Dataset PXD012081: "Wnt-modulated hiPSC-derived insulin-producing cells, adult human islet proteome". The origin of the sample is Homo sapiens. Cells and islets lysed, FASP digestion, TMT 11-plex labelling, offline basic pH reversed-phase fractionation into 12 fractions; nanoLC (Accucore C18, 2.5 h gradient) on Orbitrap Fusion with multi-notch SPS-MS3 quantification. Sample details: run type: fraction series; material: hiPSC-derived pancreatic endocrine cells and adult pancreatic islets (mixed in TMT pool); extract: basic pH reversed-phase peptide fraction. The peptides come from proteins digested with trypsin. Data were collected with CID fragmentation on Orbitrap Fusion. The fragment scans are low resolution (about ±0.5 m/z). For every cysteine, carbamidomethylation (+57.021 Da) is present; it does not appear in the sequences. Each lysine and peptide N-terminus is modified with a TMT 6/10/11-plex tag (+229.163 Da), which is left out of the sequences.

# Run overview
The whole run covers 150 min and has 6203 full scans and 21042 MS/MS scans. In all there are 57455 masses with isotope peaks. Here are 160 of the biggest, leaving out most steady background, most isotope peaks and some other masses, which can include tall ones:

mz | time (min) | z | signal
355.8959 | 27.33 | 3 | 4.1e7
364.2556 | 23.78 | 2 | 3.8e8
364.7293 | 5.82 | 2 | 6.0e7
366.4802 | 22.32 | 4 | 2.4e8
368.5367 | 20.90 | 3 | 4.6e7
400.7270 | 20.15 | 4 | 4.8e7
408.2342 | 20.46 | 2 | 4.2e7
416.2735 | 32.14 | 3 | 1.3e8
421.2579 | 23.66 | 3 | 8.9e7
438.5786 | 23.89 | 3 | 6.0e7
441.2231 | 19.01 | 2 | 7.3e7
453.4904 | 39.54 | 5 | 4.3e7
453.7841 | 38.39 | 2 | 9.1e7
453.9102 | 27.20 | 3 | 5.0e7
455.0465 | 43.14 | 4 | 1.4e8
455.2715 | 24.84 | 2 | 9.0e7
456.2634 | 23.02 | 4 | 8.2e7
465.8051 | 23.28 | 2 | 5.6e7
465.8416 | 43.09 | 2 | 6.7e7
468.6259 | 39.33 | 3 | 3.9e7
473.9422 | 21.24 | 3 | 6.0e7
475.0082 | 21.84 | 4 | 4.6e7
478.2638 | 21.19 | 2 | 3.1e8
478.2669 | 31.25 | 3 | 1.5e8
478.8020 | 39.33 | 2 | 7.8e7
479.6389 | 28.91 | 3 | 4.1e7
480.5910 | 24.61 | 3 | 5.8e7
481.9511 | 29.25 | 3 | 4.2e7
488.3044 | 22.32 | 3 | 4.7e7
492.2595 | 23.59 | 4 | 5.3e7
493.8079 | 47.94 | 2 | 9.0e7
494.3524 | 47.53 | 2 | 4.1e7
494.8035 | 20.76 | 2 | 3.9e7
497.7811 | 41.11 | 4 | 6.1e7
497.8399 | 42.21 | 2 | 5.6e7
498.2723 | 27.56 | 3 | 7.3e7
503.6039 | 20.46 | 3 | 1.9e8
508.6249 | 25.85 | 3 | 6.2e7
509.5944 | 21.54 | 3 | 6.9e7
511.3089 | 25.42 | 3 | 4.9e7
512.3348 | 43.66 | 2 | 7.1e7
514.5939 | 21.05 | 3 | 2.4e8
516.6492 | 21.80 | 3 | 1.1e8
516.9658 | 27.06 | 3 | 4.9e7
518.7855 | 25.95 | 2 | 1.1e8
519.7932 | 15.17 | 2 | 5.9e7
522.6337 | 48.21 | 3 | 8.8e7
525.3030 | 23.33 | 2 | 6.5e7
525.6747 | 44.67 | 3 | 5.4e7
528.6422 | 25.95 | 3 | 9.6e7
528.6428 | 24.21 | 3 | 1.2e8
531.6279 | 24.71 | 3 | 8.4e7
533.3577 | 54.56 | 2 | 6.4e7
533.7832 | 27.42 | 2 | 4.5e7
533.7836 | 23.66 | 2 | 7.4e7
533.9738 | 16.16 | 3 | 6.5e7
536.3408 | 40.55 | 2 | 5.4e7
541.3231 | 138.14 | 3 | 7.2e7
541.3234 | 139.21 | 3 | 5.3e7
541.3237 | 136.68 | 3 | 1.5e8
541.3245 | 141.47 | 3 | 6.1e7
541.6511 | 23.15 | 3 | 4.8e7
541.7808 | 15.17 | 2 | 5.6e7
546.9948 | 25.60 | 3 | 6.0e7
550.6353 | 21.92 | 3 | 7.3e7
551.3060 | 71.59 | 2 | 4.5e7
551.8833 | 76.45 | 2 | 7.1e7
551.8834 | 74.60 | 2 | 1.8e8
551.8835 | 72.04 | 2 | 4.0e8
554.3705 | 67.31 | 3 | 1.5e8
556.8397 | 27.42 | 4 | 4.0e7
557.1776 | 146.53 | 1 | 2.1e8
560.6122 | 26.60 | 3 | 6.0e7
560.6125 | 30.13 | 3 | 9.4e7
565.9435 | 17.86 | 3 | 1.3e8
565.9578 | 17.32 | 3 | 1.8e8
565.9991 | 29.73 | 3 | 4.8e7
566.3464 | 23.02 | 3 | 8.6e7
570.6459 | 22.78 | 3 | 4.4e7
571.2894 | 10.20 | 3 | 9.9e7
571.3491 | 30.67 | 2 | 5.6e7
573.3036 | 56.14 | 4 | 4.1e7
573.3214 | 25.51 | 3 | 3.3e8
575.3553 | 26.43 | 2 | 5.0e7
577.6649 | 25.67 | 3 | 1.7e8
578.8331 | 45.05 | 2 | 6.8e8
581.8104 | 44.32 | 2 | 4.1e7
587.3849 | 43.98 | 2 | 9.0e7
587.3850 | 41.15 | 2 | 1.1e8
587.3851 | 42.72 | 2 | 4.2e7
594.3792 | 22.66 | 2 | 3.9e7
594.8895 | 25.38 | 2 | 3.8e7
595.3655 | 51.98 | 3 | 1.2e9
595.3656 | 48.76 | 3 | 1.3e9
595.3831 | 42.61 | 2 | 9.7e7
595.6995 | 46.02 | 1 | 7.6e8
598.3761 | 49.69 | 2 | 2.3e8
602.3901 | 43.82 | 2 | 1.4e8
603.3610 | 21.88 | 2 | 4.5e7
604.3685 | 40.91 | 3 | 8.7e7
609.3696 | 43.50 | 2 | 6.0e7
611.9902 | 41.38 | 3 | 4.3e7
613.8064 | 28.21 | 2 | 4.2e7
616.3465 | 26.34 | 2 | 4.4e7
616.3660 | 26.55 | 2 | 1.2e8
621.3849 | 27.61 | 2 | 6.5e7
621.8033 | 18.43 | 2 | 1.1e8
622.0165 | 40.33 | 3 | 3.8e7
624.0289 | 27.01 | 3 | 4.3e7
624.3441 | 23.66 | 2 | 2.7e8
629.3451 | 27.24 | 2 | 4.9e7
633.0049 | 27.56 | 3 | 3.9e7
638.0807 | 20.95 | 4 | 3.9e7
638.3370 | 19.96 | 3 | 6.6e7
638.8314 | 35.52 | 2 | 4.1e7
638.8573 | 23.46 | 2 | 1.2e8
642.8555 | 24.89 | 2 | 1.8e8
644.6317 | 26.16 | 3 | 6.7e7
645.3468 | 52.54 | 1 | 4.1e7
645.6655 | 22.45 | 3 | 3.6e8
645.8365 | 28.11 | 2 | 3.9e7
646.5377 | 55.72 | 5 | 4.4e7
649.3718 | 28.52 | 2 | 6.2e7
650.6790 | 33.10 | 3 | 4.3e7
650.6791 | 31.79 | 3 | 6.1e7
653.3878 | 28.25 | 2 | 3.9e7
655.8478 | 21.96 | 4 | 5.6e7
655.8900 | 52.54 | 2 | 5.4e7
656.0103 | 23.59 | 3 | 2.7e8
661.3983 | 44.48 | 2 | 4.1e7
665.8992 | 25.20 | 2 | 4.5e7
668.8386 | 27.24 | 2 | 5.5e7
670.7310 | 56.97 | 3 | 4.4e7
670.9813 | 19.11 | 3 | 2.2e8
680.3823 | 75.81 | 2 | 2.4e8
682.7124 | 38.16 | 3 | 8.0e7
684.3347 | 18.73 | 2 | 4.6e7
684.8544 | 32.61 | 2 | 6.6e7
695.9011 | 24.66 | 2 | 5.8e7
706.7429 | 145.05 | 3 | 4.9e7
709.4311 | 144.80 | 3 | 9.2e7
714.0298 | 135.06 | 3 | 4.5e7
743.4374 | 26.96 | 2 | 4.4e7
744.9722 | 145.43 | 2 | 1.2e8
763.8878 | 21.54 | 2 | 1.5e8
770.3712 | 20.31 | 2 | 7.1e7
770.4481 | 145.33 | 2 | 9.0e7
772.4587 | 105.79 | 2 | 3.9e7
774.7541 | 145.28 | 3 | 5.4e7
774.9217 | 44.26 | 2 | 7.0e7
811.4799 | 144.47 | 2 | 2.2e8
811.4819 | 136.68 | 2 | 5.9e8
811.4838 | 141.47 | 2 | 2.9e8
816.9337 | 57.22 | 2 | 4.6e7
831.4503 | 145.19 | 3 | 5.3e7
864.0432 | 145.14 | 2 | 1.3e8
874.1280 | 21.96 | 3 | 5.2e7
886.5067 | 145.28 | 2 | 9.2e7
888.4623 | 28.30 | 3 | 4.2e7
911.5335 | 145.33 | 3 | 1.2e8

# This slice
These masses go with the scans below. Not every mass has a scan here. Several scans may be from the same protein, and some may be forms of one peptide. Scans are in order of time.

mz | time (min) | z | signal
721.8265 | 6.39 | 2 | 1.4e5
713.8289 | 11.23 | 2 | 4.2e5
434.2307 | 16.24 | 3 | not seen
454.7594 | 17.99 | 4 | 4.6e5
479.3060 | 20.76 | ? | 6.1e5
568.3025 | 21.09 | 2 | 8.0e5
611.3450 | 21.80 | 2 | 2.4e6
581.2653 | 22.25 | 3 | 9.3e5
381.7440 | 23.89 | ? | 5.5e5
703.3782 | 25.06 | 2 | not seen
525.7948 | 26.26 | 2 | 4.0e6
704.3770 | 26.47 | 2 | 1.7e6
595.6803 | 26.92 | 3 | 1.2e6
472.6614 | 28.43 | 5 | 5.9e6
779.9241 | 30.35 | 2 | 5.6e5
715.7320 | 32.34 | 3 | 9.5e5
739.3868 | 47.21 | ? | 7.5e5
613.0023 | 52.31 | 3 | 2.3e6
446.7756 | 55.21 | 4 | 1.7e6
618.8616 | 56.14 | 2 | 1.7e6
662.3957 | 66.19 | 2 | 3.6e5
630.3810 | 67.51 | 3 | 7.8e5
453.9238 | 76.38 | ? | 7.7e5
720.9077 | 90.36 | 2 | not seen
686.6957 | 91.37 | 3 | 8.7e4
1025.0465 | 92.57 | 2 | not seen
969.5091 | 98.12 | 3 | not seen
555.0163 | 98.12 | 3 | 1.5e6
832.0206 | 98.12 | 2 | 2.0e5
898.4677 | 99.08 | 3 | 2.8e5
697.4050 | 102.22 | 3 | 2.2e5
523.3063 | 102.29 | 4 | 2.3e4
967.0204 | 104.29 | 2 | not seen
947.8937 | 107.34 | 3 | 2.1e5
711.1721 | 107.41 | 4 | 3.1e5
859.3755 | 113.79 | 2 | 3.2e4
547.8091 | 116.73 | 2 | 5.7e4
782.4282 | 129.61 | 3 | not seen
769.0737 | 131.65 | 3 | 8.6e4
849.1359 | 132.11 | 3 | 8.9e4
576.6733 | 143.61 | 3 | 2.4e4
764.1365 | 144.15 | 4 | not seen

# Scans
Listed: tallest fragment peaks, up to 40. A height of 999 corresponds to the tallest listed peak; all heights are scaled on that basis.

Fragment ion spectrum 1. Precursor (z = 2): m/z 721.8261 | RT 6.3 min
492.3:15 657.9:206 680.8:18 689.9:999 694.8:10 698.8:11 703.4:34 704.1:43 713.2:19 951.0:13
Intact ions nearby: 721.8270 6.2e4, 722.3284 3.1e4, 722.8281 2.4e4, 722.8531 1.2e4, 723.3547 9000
Marked peaks: y6 at 703.4 | b2 +M[Oxidation]D at 492.3
Candidate: M[Oxidation]DM[Oxidation]TSPEQSR
ID confidence: 60%
Other candidates: something unlisted - 40%
From: Chromosome alignment-maintaining phosphoprotein 1 (CHAMP1, Q96JM3), if the peptide is right

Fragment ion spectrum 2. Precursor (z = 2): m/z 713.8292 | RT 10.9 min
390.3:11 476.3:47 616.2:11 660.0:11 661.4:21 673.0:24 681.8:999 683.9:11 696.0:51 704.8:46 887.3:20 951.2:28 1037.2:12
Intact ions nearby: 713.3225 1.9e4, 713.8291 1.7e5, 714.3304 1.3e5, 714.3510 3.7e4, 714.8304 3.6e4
Marked peaks: y3 +QSR at 390.3 | y8 at 951.2 | precursor-H2O^2+ at 704.8
Candidate: MDM[Oxidation]TSPEQSR
ID confidence: 85%
Other candidates: something unlisted - 15%
From: Chromosome alignment-maintaining phosphoprotein 1 (CHAMP1, Q96JM3)

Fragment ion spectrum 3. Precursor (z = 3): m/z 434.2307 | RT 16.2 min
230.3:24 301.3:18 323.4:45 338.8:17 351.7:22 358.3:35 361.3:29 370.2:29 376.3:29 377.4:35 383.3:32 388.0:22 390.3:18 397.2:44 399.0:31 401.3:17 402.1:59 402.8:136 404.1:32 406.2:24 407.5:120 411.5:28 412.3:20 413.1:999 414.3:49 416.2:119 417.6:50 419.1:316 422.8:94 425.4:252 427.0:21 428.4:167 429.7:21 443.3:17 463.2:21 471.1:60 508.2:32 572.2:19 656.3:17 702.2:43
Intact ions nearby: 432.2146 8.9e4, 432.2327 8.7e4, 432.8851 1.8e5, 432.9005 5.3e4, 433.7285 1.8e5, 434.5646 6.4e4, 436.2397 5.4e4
Marked peaks: y2 +WR at 361.3 | y3 +M[Oxidation] at 508.2 | y5 +GH at 702.2 | y5^2+ at 351.7 | y6^2+ +Q at 416.2 | b1 +Q at 358.3 | b4 +LQG at 656.3 | b5^2+ +H at 397.2 | y6-NH3^2+ at 407.5 | precursor-H2O^3+ at 428.4
Candidate: QLQGHM[Oxidation]WR
ID confidence: 99%
From: Enolase-phosphatase E1 (ENOPH1, Q9UHY7)

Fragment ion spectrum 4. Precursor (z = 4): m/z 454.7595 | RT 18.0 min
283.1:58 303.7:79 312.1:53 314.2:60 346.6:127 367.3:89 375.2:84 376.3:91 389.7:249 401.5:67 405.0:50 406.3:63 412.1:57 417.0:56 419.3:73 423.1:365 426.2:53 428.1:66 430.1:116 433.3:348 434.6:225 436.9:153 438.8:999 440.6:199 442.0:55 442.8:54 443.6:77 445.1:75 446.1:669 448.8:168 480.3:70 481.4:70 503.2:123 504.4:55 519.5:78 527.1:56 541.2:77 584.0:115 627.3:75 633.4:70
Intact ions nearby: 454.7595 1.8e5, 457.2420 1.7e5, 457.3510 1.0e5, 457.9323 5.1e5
Marked peaks: y3 +SLR at 375.2 | y4 +Q at 503.2 | y8^3+ at 423.1 | b1 +H at 367.3 | b5^3+ at 346.6 | b6^2+ +E at 584.0 | b7^3+ +M[Oxidation] at 438.8 | y4 13C at 504.4
Candidate: HALKEEM[Oxidation]QSLR
ID confidence: 98%
From: Junction-mediating and -regulatory protein (JMY, Q8N9B5)

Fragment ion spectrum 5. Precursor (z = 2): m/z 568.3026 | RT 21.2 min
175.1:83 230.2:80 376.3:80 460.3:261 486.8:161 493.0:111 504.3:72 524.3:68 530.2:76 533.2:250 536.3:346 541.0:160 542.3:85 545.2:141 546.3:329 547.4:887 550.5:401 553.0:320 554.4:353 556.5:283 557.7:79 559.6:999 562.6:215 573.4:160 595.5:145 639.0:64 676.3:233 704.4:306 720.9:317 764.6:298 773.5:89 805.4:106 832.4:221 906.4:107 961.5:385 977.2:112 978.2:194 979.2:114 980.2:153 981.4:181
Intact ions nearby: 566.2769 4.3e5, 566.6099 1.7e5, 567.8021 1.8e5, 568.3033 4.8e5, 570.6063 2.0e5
Marked peaks: y1 +R at 175.1 | y5 at 676.3 | y6 +E at 805.4 | b2 +TE at 460.3 | b3 +L at 573.4 | b4 +M at 704.4 | b5 +Q at 832.4 | b6 +E at 961.5 | y4-H2O or a3 at 545.2 | precursor-H2O^2+ at 559.6
Candidate: TELMQER
ID confidence: 99%
From: Cingulin (CGN, Q9P2M7)

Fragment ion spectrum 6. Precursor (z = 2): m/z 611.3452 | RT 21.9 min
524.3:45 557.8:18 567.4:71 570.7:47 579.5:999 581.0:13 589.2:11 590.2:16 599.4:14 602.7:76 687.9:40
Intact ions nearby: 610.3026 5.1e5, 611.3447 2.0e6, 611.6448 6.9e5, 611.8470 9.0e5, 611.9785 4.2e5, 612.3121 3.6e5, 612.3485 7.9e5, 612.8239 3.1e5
Marked peaks: no assignments
Candidate: TQM[Oxidation]ITINR
ID confidence: 60%
Other candidates: something unlisted - 40%
From: Cell division cycle and apoptosis regulator protein 1 (CCAR1, Q8IX12), if the peptide is right

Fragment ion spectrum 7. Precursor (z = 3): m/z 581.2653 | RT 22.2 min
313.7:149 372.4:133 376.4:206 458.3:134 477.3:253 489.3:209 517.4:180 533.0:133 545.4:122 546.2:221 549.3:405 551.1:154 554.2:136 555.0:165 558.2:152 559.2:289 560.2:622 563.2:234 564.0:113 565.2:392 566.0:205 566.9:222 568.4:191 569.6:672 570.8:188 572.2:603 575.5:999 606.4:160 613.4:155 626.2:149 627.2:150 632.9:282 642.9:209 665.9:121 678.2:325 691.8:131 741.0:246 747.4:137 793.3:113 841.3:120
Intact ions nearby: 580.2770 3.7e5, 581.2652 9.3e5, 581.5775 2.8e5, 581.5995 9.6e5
Marked peaks: y4 at 489.3 | y5 +H at 626.2 | y5^2+ at 313.7 | y8^2+ +YCD at 533.0 | y10^2+ +GY at 642.9 | b2 +LD at 458.3 | b4 +GY at 678.2 | b5 +Y at 841.3 | b8^2+ +CDH at 627.2 | precursor-H2O^3+ at 575.5
Candidate: LDGYYCDHEQGR
ID confidence: 99%
From: Disintegrin and metalloproteinase domain-containing protein 11 (ADAM11, O75078)

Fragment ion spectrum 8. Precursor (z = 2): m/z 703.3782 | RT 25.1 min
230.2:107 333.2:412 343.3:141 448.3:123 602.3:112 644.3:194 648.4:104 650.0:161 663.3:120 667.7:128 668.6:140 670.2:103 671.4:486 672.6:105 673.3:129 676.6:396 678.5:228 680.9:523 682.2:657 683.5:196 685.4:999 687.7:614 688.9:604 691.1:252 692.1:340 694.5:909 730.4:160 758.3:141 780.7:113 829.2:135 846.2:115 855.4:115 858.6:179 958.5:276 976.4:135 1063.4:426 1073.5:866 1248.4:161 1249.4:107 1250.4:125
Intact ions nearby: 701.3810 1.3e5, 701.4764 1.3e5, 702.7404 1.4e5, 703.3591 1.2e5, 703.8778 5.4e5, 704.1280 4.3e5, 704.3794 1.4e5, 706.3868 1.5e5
Marked peaks: y3 +TGR at 333.2 | y4 +D at 448.3 | y9 at 976.4 | y10 +S at 1063.4 | b1 +I at 343.3 | b4 +STA at 602.3 | b5 +Q at 730.4 | b7 +VE at 958.5 | b8 +D at 1073.5 | precursor-H2O^2+ at 694.5
Candidate: ISTAQVEDTGR
ID confidence: 99%
From: Hemicentin-1 (HMCN1, Q96RW7)

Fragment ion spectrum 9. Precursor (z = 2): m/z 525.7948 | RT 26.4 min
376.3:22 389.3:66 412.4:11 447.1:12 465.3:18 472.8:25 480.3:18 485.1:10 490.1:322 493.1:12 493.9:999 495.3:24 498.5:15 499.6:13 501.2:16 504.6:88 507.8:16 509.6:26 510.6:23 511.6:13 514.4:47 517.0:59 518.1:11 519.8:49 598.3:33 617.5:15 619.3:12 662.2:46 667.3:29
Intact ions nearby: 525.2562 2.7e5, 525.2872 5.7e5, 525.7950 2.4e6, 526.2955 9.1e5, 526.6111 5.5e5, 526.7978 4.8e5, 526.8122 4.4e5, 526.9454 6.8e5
Marked peaks: y3 +LTR at 389.3 | y4 +D at 504.6 | b4 at 662.2 | precursor-H2O^2+ at 517.0
Candidate: LGM[Oxidation]DLTR
ID confidence: 90%
From: Oxysterol-binding protein-related protein 11 (OSBPL11, Q9BXB4)

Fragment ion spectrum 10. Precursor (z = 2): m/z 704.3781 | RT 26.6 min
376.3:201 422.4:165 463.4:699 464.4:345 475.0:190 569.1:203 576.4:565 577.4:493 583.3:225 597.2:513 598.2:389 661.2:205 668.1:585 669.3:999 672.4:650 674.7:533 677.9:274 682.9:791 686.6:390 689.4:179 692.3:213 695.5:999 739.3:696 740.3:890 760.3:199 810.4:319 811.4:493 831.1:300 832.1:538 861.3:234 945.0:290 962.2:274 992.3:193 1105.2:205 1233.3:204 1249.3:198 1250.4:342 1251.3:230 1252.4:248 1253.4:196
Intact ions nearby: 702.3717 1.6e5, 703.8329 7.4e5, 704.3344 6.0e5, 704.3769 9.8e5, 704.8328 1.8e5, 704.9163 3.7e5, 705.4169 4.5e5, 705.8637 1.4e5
Marked peaks: b4 at 661.2 | b5 +V at 760.3 | b6 +T at 861.3 | b7 +M at 992.3 | precursor-H2O^2+ at 695.5
Candidate: SESQVTMLQR
ID confidence: 90%
From: Cationic amino acid transporter 2 (SLC7A2, P52569)

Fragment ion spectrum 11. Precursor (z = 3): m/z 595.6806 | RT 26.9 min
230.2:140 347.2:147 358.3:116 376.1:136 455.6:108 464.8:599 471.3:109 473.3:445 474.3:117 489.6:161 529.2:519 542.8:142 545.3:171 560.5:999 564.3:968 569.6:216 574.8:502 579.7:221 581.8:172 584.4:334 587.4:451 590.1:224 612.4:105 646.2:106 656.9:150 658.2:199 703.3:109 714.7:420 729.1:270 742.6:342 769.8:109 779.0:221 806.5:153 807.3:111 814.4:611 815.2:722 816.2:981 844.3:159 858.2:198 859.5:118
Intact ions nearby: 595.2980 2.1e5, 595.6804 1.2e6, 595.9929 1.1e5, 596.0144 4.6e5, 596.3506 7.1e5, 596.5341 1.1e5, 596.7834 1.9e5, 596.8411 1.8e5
Marked peaks: y1 +K at 376.1 | y2 +P at 473.3 | y6^2+ at 464.8 | y9^2+ +EEE at 658.2 | y10^2+ +L at 714.7 | b2 +QL at 471.3 | b4 +EE at 729.1 | b5 +E at 858.2 | b9^2+ at 656.9 | b1 or y1-H2O at 358.3 | b7^2+ or y7^2+ at 529.2 | y2 13C at 474.3
Candidate: QLEEEQAVRPK
ID confidence: 99%
From: G2/mitotic-specific cyclin-B1 (CCNB1, P14635)

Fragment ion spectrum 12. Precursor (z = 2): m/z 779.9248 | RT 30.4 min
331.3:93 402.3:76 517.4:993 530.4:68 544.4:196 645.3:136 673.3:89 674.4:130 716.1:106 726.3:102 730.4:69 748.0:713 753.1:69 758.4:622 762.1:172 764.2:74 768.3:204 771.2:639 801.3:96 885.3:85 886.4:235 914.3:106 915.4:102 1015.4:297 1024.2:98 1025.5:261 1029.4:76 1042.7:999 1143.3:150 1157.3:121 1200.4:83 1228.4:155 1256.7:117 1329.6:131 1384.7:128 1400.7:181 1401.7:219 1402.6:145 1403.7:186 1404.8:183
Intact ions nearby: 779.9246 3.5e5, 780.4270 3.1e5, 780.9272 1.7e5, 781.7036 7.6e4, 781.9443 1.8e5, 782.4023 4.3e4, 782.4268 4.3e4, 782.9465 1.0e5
Marked peaks: y4 at 544.4 | y5 +E at 673.3 | y6 +Q at 801.3 | y7 +L at 914.3 | y8 +Q at 1042.7 | y9 +D at 1157.3 | y10 +A at 1228.4 | b1 +T at 331.3 | b2 +A at 402.3 | b3 +D at 517.4 | b4 +Q at 645.3 | b5 +L at 758.4 | b6 +Q at 886.4 | b7 +E at 1015.4 | b8 +Q at 1143.3 | b9 +L at 1256.7 | b10 +Q at 1384.7 | y8-NH3 at 1025.5 | a5 at 730.4 | precursor-H2O^2+ at 771.2
Candidate: TADQLQEQLQR
ID confidence: 99%
From: Coiled-coil domain-containing protein 186 (CCDC186, Q7Z3E2)

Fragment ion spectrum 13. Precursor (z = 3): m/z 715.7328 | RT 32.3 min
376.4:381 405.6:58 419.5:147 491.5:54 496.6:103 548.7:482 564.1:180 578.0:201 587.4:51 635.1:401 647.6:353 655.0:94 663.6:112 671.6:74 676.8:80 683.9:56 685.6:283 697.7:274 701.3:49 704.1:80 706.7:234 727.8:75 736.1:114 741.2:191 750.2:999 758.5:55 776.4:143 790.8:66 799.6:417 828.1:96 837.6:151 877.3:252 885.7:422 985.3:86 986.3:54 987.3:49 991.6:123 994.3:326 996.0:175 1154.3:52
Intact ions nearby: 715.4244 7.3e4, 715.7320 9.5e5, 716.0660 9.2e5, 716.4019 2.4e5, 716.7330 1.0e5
Marked peaks: y1 +K at 376.4 | y2 +D at 491.5 | y4 +VG at 647.6 | y5 +E at 776.4 | y10^2+ at 655.0 | b1 +K at 587.4 | b3 +YS at 837.6 | b3^2+ at 419.5 | b7^2+ at 635.1 | b8^2+ +T at 685.6 | b9^2+ +E at 750.2 | b10^2+ +V at 799.6 | b11^2+ +G at 828.1 | b12^2+ +D at 885.7 | y5-H2O at 758.5 | b9-H2O^2+ at 741.2 | y7^2+ or b5^2+ at 496.6 | y8^2+ or b6^2+ at 578.0 | y6 or b12-NH3^2+ at 877.3 | y7 or b5 at 991.6
Candidate: KYSPGYNTEVGDK
ID confidence: 99%
From: NADH dehydrogenase [ubiquinone] 1 alpha subcomplex subunit 10, mitochondrial (NDUFA10, O95299)

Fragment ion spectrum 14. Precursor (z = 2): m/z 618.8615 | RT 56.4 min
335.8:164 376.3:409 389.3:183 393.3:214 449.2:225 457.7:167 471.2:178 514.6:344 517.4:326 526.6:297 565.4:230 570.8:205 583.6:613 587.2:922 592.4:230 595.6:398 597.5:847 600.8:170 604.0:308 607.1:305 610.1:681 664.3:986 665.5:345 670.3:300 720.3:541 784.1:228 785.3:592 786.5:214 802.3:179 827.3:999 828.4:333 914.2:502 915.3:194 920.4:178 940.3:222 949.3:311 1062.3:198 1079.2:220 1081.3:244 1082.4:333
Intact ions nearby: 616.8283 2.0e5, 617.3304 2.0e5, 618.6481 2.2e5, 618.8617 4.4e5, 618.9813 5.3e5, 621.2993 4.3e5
Marked peaks: y6 at 720.3 | y8 +SL at 920.4 | b3 +SSL at 517.4 | b6 +PST at 802.3 | b7 +F at 949.3 | b8 +I at 1062.3 | a2 at 376.3 | precursor-H2O^2+ at 610.1
Candidate: SSLPSTFIR
ID confidence: 99%
From: Sal-like protein 4 (SALL4, Q9UJQ4)

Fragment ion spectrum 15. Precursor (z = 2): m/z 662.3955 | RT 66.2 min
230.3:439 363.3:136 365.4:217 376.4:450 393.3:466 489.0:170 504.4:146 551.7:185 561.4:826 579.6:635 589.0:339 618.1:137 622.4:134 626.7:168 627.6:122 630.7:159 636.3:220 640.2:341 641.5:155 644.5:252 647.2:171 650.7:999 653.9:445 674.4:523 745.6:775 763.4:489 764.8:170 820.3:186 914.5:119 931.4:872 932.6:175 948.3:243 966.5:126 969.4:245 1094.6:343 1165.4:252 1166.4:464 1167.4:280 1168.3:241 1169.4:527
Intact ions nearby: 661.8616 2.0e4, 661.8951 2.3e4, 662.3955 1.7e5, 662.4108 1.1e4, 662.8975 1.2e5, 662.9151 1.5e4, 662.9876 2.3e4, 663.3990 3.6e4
Marked peaks: y1 +K at 376.4 | y2 +Q at 504.4 | y3 +G at 561.4 | y4 +L at 674.4 | y5 +A at 745.6 | y6 +W at 931.4 | b1 +Y at 393.3 | b4 +WAL at 763.4 | b5 +G at 820.3 | b6 +Q at 948.3 | y6-NH3 at 914.5 | a1 at 365.4 | a3 at 622.4 | precursor-H2O^2+ at 653.9
Candidate: YWALGQK
ID confidence: 99%
From: Microtubule-associated protein 1A (MAP1A, P78559)

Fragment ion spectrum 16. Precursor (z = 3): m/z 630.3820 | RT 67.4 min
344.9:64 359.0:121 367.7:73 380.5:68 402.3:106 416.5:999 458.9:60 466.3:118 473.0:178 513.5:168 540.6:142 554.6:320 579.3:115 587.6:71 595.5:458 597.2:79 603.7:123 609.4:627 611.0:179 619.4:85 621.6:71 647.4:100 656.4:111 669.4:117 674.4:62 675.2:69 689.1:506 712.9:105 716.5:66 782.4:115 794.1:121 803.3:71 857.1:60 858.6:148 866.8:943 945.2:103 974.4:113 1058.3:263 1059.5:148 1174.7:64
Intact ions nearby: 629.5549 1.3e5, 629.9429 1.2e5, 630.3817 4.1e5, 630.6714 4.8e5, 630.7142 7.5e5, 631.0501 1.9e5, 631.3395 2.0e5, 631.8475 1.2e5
Marked peaks: y9^2+ at 609.4 | y10^2+ +E at 674.4 | b9^2+ at 579.3 | y5^2+ or b5^2+ at 402.3
Candidate: LAEEMLGLARSLK
ID confidence: 90%
From: Vesicle transport protein USE1 (USE1, Q9NZ43)

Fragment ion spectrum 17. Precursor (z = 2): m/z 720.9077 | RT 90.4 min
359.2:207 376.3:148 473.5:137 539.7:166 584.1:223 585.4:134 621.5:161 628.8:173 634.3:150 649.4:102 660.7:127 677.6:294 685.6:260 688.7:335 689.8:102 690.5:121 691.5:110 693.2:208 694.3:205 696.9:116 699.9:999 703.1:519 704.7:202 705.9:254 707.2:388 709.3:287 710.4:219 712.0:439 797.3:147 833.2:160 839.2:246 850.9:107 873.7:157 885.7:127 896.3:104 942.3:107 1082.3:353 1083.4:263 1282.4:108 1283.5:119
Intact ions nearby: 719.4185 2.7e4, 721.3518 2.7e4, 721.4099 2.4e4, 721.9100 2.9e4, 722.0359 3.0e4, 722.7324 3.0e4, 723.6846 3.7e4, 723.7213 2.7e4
Marked peaks: y3 +LAR at 359.2 | b3 +QYL at 634.3 | b4 +Y at 797.3 | b5 +V at 896.3 | b7 +AD at 1082.3 | precursor-H2O^2+ at 712.0
Candidate: QYLYVADLAR
ID confidence: 90%
From: SID1 transmembrane family member 2 (SIDT2, Q8NBJ9)

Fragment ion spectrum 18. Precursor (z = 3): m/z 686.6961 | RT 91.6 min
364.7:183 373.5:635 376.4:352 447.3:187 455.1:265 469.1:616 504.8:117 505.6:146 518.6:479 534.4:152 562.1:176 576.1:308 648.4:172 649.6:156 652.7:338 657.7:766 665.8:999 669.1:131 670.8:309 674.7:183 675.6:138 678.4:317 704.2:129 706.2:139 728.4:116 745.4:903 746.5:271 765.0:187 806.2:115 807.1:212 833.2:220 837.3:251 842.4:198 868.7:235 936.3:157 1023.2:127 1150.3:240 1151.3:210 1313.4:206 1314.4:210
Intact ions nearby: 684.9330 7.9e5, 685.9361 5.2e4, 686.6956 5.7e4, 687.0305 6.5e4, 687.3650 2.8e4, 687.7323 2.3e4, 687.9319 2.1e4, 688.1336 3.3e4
Marked peaks: y1 +K at 376.4 | y2 +A at 447.3 | y3 +S at 534.4 | y4 +N at 648.4 | y5 +P at 745.4 | y5^2+ at 373.5 | y8^2+ +VDY at 562.1 | b7 at 837.3 | b8 +V at 936.3 | b8^2+ at 469.1 | b9^2+ +V at 518.6 | b10^2+ +D at 576.1 | b11 +Y at 1313.4 | b11^2+ at 657.7 | b14^2+ +PNS at 806.2 | y5-NH3 at 728.4 | b6 or b12^2+ at 706.2 | y5 13C at 746.5 | b11 13C at 1314.4
Candidate: AGFSGGMVVDYPNSAK
ID confidence: 99%
From: 18S rRNA (guanine-N(7))-methyltransferase (BUD23, O43709)

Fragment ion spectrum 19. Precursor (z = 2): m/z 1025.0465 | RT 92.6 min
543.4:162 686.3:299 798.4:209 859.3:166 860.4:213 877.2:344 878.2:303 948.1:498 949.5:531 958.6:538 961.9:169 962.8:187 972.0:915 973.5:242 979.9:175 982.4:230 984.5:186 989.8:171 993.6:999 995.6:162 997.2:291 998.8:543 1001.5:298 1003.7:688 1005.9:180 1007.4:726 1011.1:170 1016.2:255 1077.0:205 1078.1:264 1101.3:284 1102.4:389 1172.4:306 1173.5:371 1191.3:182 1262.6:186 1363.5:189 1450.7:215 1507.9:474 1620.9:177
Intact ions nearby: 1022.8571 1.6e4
Marked peaks: y8 at 877.2 | y9 +A at 948.1 | y10 +E at 1077.0 | b3 +SLL at 543.4 | b7 at 859.3 | b9 +IE at 1101.3 | b10 +A at 1172.4
Candidate: SLLGSTAIEAPSSTCVAR
ID confidence: 90%
From: Holliday junction recognition protein (HJURP, Q8NCD3)

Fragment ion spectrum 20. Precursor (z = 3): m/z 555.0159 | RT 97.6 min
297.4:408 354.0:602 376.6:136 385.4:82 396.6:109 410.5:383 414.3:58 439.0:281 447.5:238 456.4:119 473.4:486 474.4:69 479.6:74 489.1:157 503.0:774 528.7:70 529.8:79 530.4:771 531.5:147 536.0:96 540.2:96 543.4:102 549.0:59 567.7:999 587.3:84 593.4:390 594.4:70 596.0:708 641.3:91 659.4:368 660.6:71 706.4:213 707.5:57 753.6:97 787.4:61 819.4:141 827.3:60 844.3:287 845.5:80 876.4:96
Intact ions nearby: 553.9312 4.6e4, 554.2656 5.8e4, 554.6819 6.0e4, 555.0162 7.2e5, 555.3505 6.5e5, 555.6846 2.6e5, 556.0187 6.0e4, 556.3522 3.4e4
Marked peaks: y2 +PK at 473.4 | y3 +G at 530.4 | y4 +E at 659.4 | y5 +Q at 787.4 | y6 +G at 844.3 | y7^2+ +L at 479.6 | y8^2+ +L at 536.0 | b2 +IL at 456.4 | b3 +H at 593.4 | b3^2+ at 297.4 | b4 +L at 706.4 | b4^2+ at 354.0 | b5 +L at 819.4 | b5^2+ at 410.5 | b6 +G at 876.4 | b6^2+ at 439.0 | b7^2+ +Q at 503.0 | b8^2+ +E at 567.7 | b9^2+ +G at 596.0 | y4-H2O at 641.3 | y5-H2O^2+ at 385.4 | b9-NH3^2+ or b9-H2O^2+ at 587.3 | y2 13C at 474.4 | y3 13C at 531.5 | b3 13C at 594.4 | b4 13C at 707.5 | y6 13C at 845.5
Candidate: ILHLLGQEGPK
ID confidence: 99%
From: Coatomer subunit gamma-1 (COPG1, Q9Y678)

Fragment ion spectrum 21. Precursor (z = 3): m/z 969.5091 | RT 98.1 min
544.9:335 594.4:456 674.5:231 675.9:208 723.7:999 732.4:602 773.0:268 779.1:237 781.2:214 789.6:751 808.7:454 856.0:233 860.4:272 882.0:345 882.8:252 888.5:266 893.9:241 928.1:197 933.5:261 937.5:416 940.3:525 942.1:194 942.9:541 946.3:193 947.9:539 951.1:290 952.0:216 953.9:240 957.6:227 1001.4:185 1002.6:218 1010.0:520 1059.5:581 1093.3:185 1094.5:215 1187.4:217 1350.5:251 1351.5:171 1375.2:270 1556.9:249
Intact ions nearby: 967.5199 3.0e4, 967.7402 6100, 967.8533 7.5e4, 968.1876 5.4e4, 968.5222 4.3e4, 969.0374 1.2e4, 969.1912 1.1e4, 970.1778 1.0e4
Marked peaks: y4 at 674.5 | y5 +N[Deamidated] at 789.6 | y6 +V at 888.5 | y13 at 1556.9 | y13^2+ at 779.1 | y14^2+ +Y at 860.4 | b5 at 781.2 | b8^2+ +HVA at 544.9 | b9 +V at 1187.4 | b9^2+ at 594.4 | b10 +Y at 1350.5 | b10^2+ at 675.9 | b16^2+ at 953.9 | b17^2+ +L at 1010.0 | b18^2+ +V at 1059.5 | b10 13C at 1351.5
Candidate: YESGDHVAVYPANDSALVN[Deamidated]QLGK
ID confidence: 90%
From: NADPH--cytochrome P450 reductase (POR, P16435)

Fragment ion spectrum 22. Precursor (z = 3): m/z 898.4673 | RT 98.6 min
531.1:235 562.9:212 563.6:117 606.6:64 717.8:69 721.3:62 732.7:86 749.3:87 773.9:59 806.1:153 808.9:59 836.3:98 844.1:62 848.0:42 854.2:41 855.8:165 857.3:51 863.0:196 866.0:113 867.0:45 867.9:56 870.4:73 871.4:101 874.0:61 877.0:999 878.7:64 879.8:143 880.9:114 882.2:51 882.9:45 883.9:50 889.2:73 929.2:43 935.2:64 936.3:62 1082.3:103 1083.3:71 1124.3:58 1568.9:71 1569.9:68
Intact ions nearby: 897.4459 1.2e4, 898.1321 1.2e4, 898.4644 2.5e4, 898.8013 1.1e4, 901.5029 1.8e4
Marked peaks: no assignments
Candidate: no confident match

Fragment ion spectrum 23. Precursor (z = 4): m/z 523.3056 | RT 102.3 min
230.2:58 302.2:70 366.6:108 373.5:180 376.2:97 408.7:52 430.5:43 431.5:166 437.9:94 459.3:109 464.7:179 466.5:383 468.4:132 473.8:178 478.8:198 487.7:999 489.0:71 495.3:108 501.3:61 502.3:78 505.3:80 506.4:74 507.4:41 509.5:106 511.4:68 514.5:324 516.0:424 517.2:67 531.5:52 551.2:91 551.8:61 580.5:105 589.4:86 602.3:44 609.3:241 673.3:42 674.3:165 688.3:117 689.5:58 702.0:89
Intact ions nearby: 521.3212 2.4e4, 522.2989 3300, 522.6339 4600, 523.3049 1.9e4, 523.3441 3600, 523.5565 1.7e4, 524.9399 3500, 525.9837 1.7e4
Marked peaks: y1 +K at 376.2 | y6^2+ at 408.7 | y7^2+ +D at 466.5 | y8^2+ +V at 516.0 | y9^2+ +A at 551.2 | y10^2+ +D at 609.3 | y12^3+ +GE at 468.4 | b3 +VIF at 589.4 | b9^2+ at 580.5 | y4 or b4 at 688.3 | y12^2+ or b12^2+ at 702.0
Candidate: VIFVGEDAVDAGGVRK
ID confidence: 99%
From: Probable E3 ubiquitin-protein ligase HERC4 (HERC4, Q5GLZ8)

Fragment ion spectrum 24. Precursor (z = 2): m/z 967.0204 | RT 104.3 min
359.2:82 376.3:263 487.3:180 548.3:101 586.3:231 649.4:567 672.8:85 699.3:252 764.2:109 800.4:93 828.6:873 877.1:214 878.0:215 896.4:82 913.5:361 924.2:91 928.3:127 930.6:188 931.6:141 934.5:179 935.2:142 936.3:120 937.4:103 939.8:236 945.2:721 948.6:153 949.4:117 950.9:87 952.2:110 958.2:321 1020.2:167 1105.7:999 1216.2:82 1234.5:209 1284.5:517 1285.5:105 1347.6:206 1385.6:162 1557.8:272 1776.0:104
Marked peaks: y1 +K at 376.3 | y4 +GTD at 649.4 | y5 +N[Deamidated] at 764.2 | y8 +PML at 1105.7 | y9 +E at 1234.5 | y10 +L at 1347.6 | b1 +E at 359.2 | b2 +Q at 487.3 | b3 +V at 586.3 | b4 +L at 699.3 | b5 +E at 828.6 | b9 at 1284.5 | b12 +GTD at 1557.8 | a5 at 800.4 | precursor-H2O^2+ at 958.2 | b9 13C at 1285.5
Candidate: EQVLEPMLN[Deamidated]GTDK
ID confidence: 98%
From: DNA topoisomerase 2-beta (TOP2B, Q02880)

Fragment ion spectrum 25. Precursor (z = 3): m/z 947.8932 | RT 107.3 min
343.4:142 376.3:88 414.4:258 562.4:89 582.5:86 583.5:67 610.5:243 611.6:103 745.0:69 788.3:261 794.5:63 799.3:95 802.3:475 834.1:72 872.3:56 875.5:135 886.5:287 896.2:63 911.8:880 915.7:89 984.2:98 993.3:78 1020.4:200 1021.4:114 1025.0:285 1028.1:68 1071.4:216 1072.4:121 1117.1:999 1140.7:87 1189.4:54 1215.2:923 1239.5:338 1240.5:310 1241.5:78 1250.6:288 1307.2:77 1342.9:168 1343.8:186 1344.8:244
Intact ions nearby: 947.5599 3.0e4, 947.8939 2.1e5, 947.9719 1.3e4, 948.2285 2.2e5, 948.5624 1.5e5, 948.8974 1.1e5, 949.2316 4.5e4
Marked peaks: y1 +K at 376.3 | y3 +SV at 562.4 | y5 +PE at 788.3 | y6 +S at 875.5 | y8 +PV at 1071.4 | y10 +PA at 1239.5 | y11^2+ +K at 799.3 | y13^2+ +PQ at 911.8 | y15^2+ +PE at 1025.0 | y17^2+ +PS at 1117.1 | y17^3+ at 745.0 | y19^2+ +PV at 1215.2 | y20^2+ +A at 1250.6 | y20^3+ at 834.1 | b1 +L at 343.4 | b2 +A at 414.4 | b4 +PV at 610.5 | b6 +PS at 794.5 | b8 +PE at 1020.4 | b11^2+ +PQK at 802.3 | b13^2+ +PA at 886.5 | b15^2+ +PV at 984.2 | b16^2+ +S at 1028.1 | b18^2+ +PE at 1140.7 | a4 at 582.5 | b4 13C at 611.6 | b8 13C at 1021.4 | y8 13C at 1072.4 | y10 13C at 1240.5
Candidate: LAPVPSPEPQKPAPVSPESVK
ID confidence: 99%
From: Chromosome alignment-maintaining phosphoprotein 1 (CHAMP1, Q96JM3)

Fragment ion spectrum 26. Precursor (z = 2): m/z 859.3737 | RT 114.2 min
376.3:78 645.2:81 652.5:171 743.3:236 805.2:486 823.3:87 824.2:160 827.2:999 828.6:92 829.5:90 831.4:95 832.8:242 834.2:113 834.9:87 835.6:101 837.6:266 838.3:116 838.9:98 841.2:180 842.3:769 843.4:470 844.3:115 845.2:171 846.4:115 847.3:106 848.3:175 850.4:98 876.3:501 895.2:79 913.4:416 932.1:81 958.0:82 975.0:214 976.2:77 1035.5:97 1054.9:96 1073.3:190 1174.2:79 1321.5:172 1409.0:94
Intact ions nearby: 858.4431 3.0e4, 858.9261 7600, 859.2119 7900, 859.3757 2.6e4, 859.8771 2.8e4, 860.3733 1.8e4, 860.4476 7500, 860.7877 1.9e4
Marked peaks: y5 at 645.2 | y6 +C at 805.2 | y7 +A at 876.3 | b5 at 743.3 | b6 +V at 842.3 | b7 +A at 913.4 | b8 +C at 1073.3 | b9 +T at 1174.2 | b10 +F at 1321.5 | b6-H2O at 824.2 | b7-H2O at 895.2 | precursor-H2O^2+ at 850.4 | b6 13C at 843.4
Candidate: EDPTAVACTFSCM
ID confidence: 99%
From: Coatomer subunit gamma-1 (COPG1, Q9Y678)

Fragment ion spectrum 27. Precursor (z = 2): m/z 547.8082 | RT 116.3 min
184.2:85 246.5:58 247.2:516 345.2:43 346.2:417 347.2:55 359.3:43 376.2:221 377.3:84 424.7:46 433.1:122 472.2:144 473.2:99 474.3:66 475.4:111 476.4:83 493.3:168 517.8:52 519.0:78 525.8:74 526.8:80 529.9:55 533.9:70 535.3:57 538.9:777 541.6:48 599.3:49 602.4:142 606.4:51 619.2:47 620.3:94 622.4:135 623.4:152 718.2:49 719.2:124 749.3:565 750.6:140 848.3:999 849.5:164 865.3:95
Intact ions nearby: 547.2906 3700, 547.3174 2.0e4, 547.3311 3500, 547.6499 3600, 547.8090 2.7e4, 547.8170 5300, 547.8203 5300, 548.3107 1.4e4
Marked peaks: no assignments
Candidate: no peptide assigned

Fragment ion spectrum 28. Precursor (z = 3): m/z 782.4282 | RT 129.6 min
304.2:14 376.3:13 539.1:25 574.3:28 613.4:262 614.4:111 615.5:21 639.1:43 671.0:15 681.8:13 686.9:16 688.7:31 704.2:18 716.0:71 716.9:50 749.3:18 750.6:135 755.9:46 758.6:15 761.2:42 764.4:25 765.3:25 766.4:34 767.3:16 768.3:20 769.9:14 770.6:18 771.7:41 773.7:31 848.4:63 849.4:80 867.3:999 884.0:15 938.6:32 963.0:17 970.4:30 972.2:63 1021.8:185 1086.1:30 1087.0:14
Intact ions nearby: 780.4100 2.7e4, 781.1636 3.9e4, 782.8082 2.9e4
Marked peaks: no assignments
Candidate: unidentified

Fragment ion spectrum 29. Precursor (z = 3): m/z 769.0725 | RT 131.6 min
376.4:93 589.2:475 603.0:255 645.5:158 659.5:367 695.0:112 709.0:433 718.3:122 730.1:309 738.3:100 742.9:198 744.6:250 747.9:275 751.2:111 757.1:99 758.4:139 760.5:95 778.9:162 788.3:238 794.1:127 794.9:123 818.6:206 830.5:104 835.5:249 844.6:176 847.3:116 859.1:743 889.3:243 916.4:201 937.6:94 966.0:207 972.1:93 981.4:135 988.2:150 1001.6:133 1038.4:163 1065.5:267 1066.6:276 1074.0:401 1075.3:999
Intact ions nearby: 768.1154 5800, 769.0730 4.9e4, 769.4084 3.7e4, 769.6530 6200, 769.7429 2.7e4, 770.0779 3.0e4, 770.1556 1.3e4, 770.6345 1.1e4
Marked peaks: y8 at 889.3 | y9 +V at 988.2 | y11^2+ +KL at 730.1 | y13^2+ +EE at 859.1 | y14^2+ +D at 916.4 | y15^2+ +E at 981.4 | b3 +DED at 589.2 | b4 +E at 718.3 | b5 +E at 847.3 | b6^2+ +K at 603.0 | b7^2+ +L at 659.5 | b8^2+ +V at 709.0 | b9^2+ +A at 744.6 | b10^2+ +S at 788.3 | b11^2+ +L at 844.6 | b12^2+ +W at 937.6 | b13^2+ +G at 966.0 | b14^2+ +A at 1001.6 | b10-H2O^2+ at 778.9 | b11-H2O^2+ at 835.5
Candidate: DEDEEKLVASLWGAER
ID confidence: 99%
From: Wings apart-like protein homolog (WAPL, Q7Z5K2)

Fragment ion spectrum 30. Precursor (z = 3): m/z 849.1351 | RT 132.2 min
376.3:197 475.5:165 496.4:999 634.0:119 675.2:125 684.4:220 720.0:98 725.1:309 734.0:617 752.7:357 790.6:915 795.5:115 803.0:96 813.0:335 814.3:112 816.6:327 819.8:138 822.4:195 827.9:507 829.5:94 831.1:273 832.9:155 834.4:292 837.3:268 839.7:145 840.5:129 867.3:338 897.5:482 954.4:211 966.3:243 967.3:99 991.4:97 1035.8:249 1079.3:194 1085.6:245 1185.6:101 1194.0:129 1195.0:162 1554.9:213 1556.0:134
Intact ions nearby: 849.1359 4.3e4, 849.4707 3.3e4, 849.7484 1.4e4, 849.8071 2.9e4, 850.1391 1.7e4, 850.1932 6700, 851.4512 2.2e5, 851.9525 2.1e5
Marked peaks: y1 +K at 376.3 | y2 +V at 475.5 | y4 +NY at 752.7 | y5 +D at 867.3 | y6 +V at 966.3 | y12 at 1554.9 | b4 at 991.4 | b4^2+ at 496.4 | b7^2+ +GAF at 634.0 | b8^2+ +T at 684.4 | b9^2+ +V at 734.0 | b10^2+ +L at 790.6 | b12^2+ +VD at 897.5 | b13^2+ +N at 954.4 | b15^2+ +YV at 1085.6 | b9-H2O^2+ at 725.1 | b11-H2O^2+ at 831.1 | y6 13C at 967.3 | y12 13C at 1556.0
Candidate: CKEN[Deamidated]GAFTVLVDNYVK
ID confidence: 98%
From: Isoleucine--tRNA ligase, cytoplasmic (IARS1, P41252)

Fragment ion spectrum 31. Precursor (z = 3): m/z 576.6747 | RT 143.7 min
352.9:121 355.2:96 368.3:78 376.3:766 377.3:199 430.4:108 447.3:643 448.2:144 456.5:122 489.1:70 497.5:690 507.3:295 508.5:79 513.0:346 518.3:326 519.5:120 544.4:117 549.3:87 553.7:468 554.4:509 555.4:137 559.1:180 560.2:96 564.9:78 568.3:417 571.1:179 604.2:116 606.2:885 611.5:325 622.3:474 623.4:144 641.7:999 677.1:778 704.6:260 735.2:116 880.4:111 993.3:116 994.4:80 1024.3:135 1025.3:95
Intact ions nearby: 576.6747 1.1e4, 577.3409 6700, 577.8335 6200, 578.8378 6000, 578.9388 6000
Marked peaks: y1 +K at 376.3 | y2 +A at 447.3 | y3 +A at 518.3 | y4 +W at 704.6 | y4^2+ at 352.9 | b6^2+ at 456.5 | b7^2+ +L at 513.0 | b8^2+ +W at 606.2 | b9^2+ +A at 641.7 | b10^2+ +A at 677.1 | y1 13C at 377.3 | y2 13C at 448.2
Candidate: ELVPQDLWAAK
ID confidence: 99%
From: Integrator complex subunit 10 (INTS10, Q9NVR2)

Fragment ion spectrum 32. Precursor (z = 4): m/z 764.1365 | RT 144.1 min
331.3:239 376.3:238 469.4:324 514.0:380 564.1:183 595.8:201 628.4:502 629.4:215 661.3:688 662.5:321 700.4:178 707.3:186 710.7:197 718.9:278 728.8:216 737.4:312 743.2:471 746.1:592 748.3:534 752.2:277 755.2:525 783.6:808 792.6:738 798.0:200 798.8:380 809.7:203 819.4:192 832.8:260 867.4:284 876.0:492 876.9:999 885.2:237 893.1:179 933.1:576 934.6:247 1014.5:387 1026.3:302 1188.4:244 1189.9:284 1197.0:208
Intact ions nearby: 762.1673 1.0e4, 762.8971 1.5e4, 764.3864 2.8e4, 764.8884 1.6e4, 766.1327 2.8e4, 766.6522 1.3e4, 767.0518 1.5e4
Marked peaks: y1 +K at 376.3 | y3 +TS at 564.1 | y4 +P at 661.3 | y4^2+ at 331.3 | y6 +GT at 819.4 | y11^2+ at 718.9 | y12^2+ +E at 783.6 | y13^2+ +V at 832.8 | y15^2+ +IS at 933.1 | y16^2+ +Y at 1014.5 | y17^3+ +A at 700.4 | b4 at 628.4 | b14^2+ at 885.2 | b20^2+ at 1197.0 | y14-H2O^2+ at 867.4 | b5-H2O at 707.3 | b13^2+ or y20^3+ at 809.7 | b14-H2O^2+ or y14^2+ at 876.0 | y7 or b15^2+ at 934.6 | b4 13C at 629.4 | y4 13C at 662.5
Candidate: DLGLPTEAYISVEEVHDDGTPTSK with a sodium ion in place of a proton (+21.982 Da); the site is not settled
ID confidence: 90%
From: 26S proteasome non-ATPase regulatory subunit 7 (PSMD7, P51665)

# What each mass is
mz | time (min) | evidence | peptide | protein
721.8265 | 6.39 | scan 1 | M[Oxidation]DM[Oxidation]TSPEQSR (uncertain) | CHAMP1, if the peptide is right
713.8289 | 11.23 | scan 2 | MDM[Oxidation]TSPEQSR | CHAMP1
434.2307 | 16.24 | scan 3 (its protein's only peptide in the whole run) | QLQGHM[Oxidation]WR | ENOPH1 (rests on one peptide)
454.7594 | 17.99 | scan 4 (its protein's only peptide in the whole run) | HALKEEM[Oxidation]QSLR | JMY (rests on one peptide)
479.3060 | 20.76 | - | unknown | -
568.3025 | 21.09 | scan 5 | TELMQER | CGN
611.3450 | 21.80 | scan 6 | TQM[Oxidation]ITINR (uncertain) | CCAR1, if the peptide is right
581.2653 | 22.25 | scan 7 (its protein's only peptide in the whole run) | LDGYYCDHEQGR | ADAM11 (rests on one peptide)
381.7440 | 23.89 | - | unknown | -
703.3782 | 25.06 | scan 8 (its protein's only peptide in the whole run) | ISTAQVEDTGR | HMCN1 (rests on one peptide)
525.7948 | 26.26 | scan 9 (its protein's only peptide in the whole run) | LGM[Oxidation]DLTR | OSBPL11 (rests on one peptide)
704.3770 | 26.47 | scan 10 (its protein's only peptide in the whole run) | SESQVTMLQR | SLC7A2 (rests on one peptide)
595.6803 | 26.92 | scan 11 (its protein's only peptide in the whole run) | QLEEEQAVRPK | CCNB1 (rests on one peptide)
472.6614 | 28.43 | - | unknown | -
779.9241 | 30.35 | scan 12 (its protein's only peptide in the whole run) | TADQLQEQLQR | CCDC186 (rests on one peptide)
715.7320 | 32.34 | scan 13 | KYSPGYNTEVGDK | NDUFA10
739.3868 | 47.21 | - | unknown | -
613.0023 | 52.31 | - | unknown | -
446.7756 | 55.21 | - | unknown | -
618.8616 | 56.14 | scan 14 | SSLPSTFIR | SALL4
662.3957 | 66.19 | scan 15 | YWALGQK | MAP1A
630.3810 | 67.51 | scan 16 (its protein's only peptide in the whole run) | LAEEMLGLARSLK | USE1 (rests on one peptide)
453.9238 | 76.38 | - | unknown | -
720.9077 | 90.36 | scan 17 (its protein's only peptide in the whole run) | QYLYVADLAR | SIDT2 (rests on one peptide)
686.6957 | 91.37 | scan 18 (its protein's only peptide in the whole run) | AGFSGGMVVDYPNSAK | BUD23 (rests on one peptide)
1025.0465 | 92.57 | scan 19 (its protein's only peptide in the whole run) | SLLGSTAIEAPSSTCVAR | HJURP (rests on one peptide)
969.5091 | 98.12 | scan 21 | YESGDHVAVYPANDSALVN[Deamidated]QLGK | POR
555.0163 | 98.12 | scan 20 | ILHLLGQEGPK | COPG1
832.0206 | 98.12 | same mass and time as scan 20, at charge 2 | ILHLLGQEGPK | COPG1
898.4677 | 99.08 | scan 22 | unknown | -
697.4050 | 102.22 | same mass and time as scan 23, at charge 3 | VIFVGEDAVDAGGVRK | HERC4
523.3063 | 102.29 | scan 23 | VIFVGEDAVDAGGVRK | HERC4
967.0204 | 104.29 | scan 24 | EQVLEPMLN[Deamidated]GTDK | TOP2B
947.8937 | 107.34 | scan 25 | LAPVPSPEPQKPAPVSPESVK | CHAMP1
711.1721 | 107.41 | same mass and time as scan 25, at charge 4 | LAPVPSPEPQKPAPVSPESVK | CHAMP1
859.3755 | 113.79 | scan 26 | EDPTAVACTFSCM | COPG1
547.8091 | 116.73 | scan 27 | unknown | -
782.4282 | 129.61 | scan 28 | unknown | -
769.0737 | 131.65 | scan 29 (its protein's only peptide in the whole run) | DEDEEKLVASLWGAER | WAPL (rests on one peptide)
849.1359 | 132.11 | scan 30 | CKEN[Deamidated]GAFTVLVDNYVK | IARS1
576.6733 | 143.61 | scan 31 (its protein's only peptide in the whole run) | ELVPQDLWAAK | INTS10 (rests on one peptide)
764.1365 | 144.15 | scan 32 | DLGLPTEAYISVEEVHDDGTPTSK and a sodium ion in place of a proton (+21.982 Da), position not fixed by the fragments | PSMD7

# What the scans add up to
- Scans 2 and 25: 2 peptides of Chromosome alignment-maintaining phosphoprotein 1 (CHAMP1, Q96JM3). These scans cover residues 199-219 and 671-680 of its 812 residues. Scan 1 may belong here too.
- Scans 20 and 26: 2 peptides of Coatomer subunit gamma-1 (COPG1, Q9Y678). These scans cover residues 455-465 and 715-727 of its 874 residues.